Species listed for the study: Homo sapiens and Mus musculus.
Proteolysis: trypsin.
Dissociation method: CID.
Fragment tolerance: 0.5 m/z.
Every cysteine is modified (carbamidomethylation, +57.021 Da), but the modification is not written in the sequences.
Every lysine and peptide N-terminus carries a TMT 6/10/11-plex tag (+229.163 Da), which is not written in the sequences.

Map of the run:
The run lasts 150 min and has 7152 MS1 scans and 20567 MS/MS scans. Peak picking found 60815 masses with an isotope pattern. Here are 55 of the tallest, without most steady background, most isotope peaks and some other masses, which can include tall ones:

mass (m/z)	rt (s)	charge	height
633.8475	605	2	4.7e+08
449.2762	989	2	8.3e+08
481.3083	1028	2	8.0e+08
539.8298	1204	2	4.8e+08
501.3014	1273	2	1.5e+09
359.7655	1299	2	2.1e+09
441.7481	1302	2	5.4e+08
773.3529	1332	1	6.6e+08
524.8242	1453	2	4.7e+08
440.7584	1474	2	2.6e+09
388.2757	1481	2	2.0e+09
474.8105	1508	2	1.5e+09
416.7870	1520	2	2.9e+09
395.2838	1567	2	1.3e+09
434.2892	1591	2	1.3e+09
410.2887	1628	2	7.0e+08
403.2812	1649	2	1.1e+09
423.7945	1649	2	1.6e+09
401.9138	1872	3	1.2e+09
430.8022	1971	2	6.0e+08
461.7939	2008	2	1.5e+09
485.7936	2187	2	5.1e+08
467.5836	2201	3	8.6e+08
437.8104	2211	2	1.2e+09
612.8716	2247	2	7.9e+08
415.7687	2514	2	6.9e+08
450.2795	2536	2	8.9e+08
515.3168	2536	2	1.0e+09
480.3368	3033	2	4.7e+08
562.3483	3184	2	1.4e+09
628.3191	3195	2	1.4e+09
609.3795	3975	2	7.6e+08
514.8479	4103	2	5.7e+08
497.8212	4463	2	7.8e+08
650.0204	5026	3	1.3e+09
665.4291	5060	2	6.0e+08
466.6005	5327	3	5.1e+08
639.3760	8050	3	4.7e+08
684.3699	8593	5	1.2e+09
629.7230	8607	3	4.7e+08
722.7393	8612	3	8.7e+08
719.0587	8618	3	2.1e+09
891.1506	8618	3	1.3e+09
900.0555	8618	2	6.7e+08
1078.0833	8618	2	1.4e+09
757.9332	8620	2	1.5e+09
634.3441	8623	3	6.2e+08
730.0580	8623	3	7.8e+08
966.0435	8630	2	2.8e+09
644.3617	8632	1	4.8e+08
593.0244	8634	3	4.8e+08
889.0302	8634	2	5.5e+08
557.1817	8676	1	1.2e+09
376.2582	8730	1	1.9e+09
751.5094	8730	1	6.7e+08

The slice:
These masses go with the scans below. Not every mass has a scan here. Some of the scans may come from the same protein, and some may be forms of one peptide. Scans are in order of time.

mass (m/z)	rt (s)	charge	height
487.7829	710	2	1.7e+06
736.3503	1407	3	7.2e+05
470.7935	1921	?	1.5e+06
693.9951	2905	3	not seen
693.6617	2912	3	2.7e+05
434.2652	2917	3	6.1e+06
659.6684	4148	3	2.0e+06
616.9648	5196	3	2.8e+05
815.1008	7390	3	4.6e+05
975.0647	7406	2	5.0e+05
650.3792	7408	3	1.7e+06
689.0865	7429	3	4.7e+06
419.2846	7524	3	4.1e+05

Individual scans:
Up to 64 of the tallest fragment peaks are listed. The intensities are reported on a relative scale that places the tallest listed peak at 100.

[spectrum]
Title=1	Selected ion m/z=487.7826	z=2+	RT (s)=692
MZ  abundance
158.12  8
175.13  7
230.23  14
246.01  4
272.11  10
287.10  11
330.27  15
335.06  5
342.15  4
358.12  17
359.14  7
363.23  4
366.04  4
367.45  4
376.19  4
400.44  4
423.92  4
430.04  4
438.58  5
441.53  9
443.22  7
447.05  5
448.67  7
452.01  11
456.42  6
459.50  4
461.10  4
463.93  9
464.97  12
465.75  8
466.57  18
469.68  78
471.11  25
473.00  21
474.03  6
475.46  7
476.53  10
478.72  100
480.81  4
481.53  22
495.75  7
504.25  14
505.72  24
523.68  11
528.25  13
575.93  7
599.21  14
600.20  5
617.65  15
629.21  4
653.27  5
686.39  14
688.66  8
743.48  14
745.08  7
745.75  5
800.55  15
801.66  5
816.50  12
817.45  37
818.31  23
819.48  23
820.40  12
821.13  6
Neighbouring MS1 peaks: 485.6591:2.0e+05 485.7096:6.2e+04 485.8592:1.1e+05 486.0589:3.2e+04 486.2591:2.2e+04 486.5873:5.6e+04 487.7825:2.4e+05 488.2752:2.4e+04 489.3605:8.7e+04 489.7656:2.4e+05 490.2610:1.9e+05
Peptide: GALGASGGR
Certainty: favoured, 65%
Other possibilities: QIGASNR - outside chance, 35%
The fragments do not clearly separate these candidates.
Protein: Potassium voltage-gated channel subfamily B member 1 (Kcnb1, Q03717), if the peptide is right
Identified fragments, assuming the first: y1 (175.13) | y4 (376.19) | y6 (504.25) | b1 (287.10) | b2 (358.12) | b3 (471.11) | b4 (528.25) | b5 (599.21) | b6 (686.39) | b7 (743.48) | b8 (800.55) | y1-NH3 (158.12) | y3-NH3 (272.11) | a2 (330.27) | a3 (443.22) | precursor-H2O 2+ (478.72) | b5 M+1 (600.20) | b8 M+1 (801.66)

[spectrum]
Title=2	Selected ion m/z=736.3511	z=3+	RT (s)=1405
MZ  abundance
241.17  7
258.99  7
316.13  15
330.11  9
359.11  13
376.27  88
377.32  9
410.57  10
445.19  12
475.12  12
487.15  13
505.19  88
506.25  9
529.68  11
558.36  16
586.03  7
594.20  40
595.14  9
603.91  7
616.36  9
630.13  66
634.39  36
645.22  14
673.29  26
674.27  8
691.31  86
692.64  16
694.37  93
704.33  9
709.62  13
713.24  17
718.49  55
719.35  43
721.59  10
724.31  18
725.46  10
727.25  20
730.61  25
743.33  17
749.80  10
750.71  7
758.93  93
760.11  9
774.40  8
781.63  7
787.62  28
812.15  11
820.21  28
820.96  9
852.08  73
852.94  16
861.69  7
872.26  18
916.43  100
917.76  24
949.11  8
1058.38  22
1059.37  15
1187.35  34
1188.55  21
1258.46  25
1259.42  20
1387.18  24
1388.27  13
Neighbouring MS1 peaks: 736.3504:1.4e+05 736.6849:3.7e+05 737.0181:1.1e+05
Peptide: EAQGQEGEEAEEGEEK
Certainty: secure, 99%
Other possibilities: n/a
Protein: Neurofilament heavy polypeptide (Nefh, P19246)
Identified fragments: y1 (376.27) | y2 (505.19) | y3 (634.39) | y4 (691.31) | y5 (820.21) | y5 2+ (410.57) | y6 (949.11) | y6 2+ (475.12) | b1 (359.11) | b3 (558.36) | b5 (743.33) | b6 (872.26) | b8 (1058.38) | b8 2+ (529.68) | b9 (1187.35) | b9 2+ (594.20) | b10 (1258.46) | b10 2+ (630.13) | b11 2+ (694.37) | b12 2+ (758.93) | b14 2+ (852.08) | b15 2+ (916.43) | y2-H2O (487.15) | y4-H2O (673.29) | b12-H2O 2+ (749.80) | b13 2+ or y12-H2O 2+ (787.62) | precursor-H2O 3+ (730.61) | y1 M+1 (377.32) | y2 M+1 (506.25) | b8 M+1 (1059.37) | b9 M+1 (1188.55) | b10 M+1 (1259.42)

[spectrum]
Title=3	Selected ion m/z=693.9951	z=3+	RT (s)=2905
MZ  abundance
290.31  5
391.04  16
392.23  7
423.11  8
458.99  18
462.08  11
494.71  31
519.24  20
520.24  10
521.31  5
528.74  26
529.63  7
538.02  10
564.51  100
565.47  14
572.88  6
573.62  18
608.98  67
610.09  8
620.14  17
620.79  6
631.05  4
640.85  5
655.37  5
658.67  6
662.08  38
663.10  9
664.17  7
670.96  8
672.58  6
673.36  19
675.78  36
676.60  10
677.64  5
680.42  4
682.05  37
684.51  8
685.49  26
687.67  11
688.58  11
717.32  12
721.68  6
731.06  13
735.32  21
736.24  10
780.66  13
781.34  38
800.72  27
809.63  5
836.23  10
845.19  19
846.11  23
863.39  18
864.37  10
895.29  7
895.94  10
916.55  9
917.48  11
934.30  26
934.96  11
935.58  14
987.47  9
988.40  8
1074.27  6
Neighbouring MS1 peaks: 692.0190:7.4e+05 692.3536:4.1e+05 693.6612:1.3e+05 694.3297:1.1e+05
Peptide: EEEEVAASAAQDTGATDR as its M+1 isotope
Certainty: secure, 99%
Other possibilities: n/a
Protein: SLIT and NTRK-like protein 3 (Slitrk3, Q810B9)
Identified fragments: y3 (391.04) | y4 (462.08) | y5 (519.24) | y6 (620.14) | y7 (735.32) | y8 (863.39) | y9 (934.30) | b7 (987.47) | b10 2+ (608.98) | b13 2+ (781.34) | b16 2+ (895.29) | b9-H2O 2+ (564.51) | precursor-H2O 3+ (687.67) | y7 M+1 (736.24) | y8 M+1 (864.37)

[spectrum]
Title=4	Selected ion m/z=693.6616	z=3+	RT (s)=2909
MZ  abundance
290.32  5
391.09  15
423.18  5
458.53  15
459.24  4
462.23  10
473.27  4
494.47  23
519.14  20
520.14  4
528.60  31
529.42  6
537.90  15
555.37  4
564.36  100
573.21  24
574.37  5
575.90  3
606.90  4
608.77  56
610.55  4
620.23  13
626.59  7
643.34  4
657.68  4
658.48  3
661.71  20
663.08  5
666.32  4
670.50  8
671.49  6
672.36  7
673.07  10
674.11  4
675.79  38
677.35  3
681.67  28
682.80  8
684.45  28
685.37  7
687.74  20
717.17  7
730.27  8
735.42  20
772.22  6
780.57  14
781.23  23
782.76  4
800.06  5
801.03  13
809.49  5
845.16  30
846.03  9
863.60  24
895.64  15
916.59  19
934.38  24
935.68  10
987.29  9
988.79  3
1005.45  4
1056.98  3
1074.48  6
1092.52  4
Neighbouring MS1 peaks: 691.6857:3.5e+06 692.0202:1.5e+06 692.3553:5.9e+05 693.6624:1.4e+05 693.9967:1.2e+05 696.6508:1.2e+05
Peptide: EEEEVAASAAQDTGATDR
Certainty: secure, 99%
Other possibilities: n/a
Protein: SLIT and NTRK-like protein 3 (Slitrk3, Q810B9)
Identified fragments: y3 (391.09) | y4 (462.23) | y5 (519.14) | y6 (620.23) | y7 (735.42) | y9 (934.38) | y10 (1005.45) | y11 (1092.52) | b6 (916.59) | b7 (987.29) | b8 (1074.48) | b10 2+ (608.77) | b11 2+ (673.07) | b12 2+ (730.27) | b13 2+ (781.23) | b14 2+ (809.49) | b15 2+ (845.16) | b16 2+ (895.64) | b9-H2O 2+ (564.36) | y10-H2O 2+ or b7 2+ (494.47) | y11-H2O 2+ or b8 2+ (537.90) | b9 2+ or y12-H2O 2+ (573.21) | precursor-H2O 3+ (687.74) | y5 M+1 (520.14)

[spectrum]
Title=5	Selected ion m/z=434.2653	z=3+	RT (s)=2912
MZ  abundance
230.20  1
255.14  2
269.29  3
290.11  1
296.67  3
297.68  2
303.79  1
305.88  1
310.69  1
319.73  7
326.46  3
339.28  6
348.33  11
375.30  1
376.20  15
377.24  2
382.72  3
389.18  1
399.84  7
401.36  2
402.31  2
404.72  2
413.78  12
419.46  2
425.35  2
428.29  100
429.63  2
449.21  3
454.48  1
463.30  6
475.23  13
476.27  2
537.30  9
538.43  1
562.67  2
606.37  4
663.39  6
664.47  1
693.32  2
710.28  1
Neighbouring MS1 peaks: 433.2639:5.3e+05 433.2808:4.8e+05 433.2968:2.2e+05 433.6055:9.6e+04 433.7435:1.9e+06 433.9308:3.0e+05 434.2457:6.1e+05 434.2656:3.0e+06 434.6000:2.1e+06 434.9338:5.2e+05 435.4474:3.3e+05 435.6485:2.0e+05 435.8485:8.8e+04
Peptide: IGHTGMVK
Certainty: secure, 99%
Other possibilities: n/a
Protein: Ankyrin-1 (Ank1, Q02357)
Identified fragments: y1 (376.20) | y2 (475.23) | y3 (606.37) | y4 (663.39) | y5 2+ (382.72) | b3 (537.30) | b3 2+ (269.29) | b4 2+ (319.73) | b5 2+ (348.33) | b6 2+ (413.78) | b7 2+ (463.30) | b5-H2O 2+ (339.28) | b6-H2O 2+ (404.72) | precursor-H2O 3+ (428.29) | y1 M+1 (377.24) | y2 M+1 (476.27) | b3 M+1 (538.43) | y4 M+1 (664.47)

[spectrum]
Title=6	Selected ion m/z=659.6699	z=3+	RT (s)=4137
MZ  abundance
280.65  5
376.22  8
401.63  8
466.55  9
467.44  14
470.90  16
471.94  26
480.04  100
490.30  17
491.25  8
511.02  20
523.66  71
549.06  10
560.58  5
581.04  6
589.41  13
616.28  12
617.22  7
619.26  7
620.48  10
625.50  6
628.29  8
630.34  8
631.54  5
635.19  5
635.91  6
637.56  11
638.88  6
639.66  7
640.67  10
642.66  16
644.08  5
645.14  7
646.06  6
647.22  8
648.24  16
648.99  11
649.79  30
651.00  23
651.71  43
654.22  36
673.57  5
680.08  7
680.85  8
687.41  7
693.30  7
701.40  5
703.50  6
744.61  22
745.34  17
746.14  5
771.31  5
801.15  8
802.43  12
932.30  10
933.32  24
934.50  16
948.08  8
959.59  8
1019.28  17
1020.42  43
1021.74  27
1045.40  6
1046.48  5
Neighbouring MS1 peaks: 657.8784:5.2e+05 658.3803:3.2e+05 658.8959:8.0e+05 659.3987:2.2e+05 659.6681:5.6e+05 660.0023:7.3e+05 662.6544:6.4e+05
Peptide: QGAEWMSPNQENK
Certainty: probable, 95%
Other possibilities: n/a
Protein: Protocadherin-9 (PCDH9, Q9HC56, Homo sapiens)
Identified fragments: y1 (376.22) | y2 (490.30) | y3 (619.26) | y6 2+ (480.04) | y7 (1045.40) | y7 2+ (523.66) | b6 (932.30) | b6 2+ (466.55) | b9 2+ (616.28) | b11 2+ (744.61) | y6-H2O 2+ (470.90)

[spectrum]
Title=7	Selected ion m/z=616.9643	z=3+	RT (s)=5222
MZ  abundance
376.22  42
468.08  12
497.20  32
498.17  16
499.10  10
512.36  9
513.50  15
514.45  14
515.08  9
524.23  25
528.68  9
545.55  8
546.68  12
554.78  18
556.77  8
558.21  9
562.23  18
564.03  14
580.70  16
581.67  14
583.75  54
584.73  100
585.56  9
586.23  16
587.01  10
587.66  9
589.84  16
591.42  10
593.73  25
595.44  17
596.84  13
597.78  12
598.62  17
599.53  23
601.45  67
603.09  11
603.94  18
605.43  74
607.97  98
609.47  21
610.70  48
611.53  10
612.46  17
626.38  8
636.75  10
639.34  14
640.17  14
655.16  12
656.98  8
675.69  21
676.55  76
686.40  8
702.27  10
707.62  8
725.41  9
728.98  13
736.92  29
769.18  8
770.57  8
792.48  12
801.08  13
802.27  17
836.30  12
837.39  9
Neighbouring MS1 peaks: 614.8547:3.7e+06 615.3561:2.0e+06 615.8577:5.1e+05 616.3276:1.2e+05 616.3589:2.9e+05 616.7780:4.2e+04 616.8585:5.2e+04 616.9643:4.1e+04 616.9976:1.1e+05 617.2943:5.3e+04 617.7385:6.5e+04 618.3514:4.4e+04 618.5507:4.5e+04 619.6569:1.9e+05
Peptide: AHSDYMLYVYDSR
Certainty: probable, 85%
Other possibilities: n/a
Protein: Isoform 4 of Cell adhesion molecule 1 (Cadm1, Q8R5M8-4) (or a close relative)
Identified fragments: y5 (639.34) | y6 (802.27) | y9 2+ (605.43) | b10 2+ (736.92) | a3 (497.20) | b7 2+ or y8 2+ (524.23)

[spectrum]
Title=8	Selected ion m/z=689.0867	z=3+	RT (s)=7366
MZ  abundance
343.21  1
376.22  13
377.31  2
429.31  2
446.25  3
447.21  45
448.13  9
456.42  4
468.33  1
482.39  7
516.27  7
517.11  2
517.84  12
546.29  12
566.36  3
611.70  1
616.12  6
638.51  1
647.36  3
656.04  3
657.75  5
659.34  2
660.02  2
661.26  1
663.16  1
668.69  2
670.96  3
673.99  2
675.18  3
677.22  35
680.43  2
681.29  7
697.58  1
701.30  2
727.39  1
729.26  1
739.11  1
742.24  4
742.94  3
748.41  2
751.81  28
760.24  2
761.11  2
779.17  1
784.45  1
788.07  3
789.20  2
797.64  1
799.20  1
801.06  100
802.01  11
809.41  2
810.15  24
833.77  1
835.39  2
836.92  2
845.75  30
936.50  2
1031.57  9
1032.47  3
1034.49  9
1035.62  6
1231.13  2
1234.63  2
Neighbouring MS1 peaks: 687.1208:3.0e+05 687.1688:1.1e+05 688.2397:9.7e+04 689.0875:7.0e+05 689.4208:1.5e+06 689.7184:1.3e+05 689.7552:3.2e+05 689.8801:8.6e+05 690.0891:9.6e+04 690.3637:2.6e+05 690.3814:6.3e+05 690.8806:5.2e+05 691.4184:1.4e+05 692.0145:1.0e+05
Peptide: ILPQPQGAPVSTTVAK
Certainty: secure, 99%
Other possibilities: n/a
Protein: RIMS-binding protein 2 (Rimbp2, Q80U40)
Identified fragments: y1 (376.22) | y2 (447.21) | y3 (546.29) | y4 (647.36) | y5 (748.41) | y6 (835.39) | y8 (1031.57) | y8 2+ (516.27) | b4 (681.29) | b8 (1034.49) | b8 2+ (517.84) | b9 2+ (566.36) | b14 2+ (810.15) | b15 2+ (845.75) | b14-H2O 2+ (801.06) | b13-H2O 2+ or b13-NH3 2+ (751.81) | y1 M+1 (377.31) | y2 M+1 (448.13) | y8 M+1 (1032.47) | b8 M+1 (1035.62)

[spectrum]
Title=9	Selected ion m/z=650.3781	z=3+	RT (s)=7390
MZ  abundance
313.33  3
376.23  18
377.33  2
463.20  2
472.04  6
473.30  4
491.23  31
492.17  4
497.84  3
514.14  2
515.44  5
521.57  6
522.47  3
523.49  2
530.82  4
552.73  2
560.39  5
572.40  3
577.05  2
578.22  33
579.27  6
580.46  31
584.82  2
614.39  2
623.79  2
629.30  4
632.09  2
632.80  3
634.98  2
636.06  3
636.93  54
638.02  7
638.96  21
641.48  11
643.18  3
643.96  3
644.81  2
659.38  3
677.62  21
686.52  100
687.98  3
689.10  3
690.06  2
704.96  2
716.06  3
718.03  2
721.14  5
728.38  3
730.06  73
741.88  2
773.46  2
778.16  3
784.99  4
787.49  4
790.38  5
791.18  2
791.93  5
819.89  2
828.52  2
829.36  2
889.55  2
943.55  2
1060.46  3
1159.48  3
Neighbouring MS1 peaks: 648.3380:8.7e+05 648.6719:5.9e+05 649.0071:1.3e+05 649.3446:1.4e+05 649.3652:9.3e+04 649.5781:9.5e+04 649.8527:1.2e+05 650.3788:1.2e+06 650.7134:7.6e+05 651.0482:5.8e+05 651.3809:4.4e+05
Peptide: VVTDETSVVLVSDK
Certainty: secure, 99%
Other possibilities: n/a
Protein: Ankyrin-1 (Ank1, Q02357)
Identified fragments: y1 (376.23) | y2 (491.23) | y3 (578.22) | y5 (790.38) | y6 (889.55) | b8 (1060.46) | b8 2+ (530.82) | b9 2+ (580.46) | b10 2+ (636.93) | b11 2+ (686.52) | b12 2+ (730.06) | b13 2+ (787.49) | b11-H2O 2+ (677.62) | y1 M+1 (377.33) | y2 M+1 (492.17) | y3 M+1 (579.27) | y5 M+1 (791.18)

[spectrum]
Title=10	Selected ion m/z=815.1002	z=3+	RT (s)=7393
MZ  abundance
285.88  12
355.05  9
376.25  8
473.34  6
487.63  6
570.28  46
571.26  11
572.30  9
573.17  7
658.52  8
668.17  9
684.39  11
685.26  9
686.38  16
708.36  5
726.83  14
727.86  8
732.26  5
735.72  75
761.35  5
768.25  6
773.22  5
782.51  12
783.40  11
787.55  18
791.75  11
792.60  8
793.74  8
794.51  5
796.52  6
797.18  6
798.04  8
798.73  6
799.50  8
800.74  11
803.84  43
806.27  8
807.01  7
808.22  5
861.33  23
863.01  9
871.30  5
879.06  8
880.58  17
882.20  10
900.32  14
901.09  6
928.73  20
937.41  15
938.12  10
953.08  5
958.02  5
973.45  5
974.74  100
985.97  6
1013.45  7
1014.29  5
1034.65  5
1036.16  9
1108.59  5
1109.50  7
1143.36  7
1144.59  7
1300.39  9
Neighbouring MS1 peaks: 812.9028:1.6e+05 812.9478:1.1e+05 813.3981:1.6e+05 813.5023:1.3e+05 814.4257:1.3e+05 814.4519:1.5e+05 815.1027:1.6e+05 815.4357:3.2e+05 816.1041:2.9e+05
Peptide: ETTSNVLPNDPFNTNPPK
Certainty: probable, 90%
Other possibilities: n/a
Protein: Zinc finger protein 830 (Znf830, Q8R1N0)
Identified fragments: y1 (376.25) | y2 (473.34) | y3 (570.28) | y3 2+ (285.88) | y4 (684.39) | y11 2+ (735.72) | y12 2+ (791.75) | b6 (861.33) | b7 (974.74) | b10 (1300.39) | b14 2+ (880.58) | b15 2+ (937.41) | b16 2+ (985.97) | y3 M+1 (571.26)

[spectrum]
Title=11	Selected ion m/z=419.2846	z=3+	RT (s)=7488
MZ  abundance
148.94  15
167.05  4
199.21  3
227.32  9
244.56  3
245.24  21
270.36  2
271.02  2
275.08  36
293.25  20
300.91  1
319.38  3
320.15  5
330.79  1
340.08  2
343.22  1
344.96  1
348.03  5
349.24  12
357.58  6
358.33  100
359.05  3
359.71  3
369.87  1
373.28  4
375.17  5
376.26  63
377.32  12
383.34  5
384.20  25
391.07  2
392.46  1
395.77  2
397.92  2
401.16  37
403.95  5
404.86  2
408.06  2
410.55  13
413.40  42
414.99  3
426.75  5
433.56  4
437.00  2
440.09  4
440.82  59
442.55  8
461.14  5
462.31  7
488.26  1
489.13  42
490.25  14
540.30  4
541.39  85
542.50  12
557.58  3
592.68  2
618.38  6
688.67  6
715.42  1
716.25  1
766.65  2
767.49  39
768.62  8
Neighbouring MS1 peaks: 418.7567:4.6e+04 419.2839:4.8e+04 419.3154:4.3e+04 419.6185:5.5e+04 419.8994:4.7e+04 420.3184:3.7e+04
Peptide: IVVPEIK
Certainty: secure, 98%
Other possibilities: n/a
Protein: Calcium/calmodulin-dependent protein kinase kinase 2 (Camkk2, Q8C078)
Identified fragments: y1 (376.26) | y2 2+ (245.24) | y3 (618.38) | y4 (715.42) | y4 2+ (358.33) | b3 (541.39) | b5 (767.49) | b5 2+ (384.20) | b6 2+ (440.82) | y4-H2O 2+ (349.24) | precursor-H2O 3+ (413.40) | y1 M+1 (377.32) | b3 M+1 (542.50) | b5 M+1 (768.62)

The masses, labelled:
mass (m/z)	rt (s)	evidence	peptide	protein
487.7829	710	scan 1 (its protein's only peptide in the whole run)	GALGASGGR (uncertain)	Kcnb1, if the peptide is right (rests on one peptide)
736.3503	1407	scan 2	EAQGQEGEEAEEGEEK	Nefh
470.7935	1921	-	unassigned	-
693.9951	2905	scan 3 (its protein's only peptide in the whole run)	EEEEVAASAAQDTGATDR as its M+1 isotope	Slitrk3 (rests on one peptide)
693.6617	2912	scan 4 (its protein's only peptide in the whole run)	EEEEVAASAAQDTGATDR	Slitrk3 (rests on one peptide)
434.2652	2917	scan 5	IGHTGMVK	Ank1
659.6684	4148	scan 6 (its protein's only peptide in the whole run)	QGAEWMSPNQENK	PCDH9 (rests on one peptide)
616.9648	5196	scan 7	AHSDYMLYVYDSR	Cadm1 (or a close relative)
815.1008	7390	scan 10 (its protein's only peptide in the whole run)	ETTSNVLPNDPFNTNPPK	Znf830 (rests on one peptide)
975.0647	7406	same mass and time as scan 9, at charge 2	VVTDETSVVLVSDK	Ank1
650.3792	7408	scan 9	VVTDETSVVLVSDK	Ank1
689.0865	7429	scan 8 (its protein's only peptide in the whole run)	ILPQPQGAPVSTTVAK	Rimbp2 (rests on one peptide)
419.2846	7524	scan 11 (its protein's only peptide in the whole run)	IVVPEIK	Camkk2 (rests on one peptide)

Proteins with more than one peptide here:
- Scans 5 and 9: 2 peptides of Ankyrin-1 (Ank1, Q02357). These scans cover residues 476-483 and 784-797 of its 1862 residues.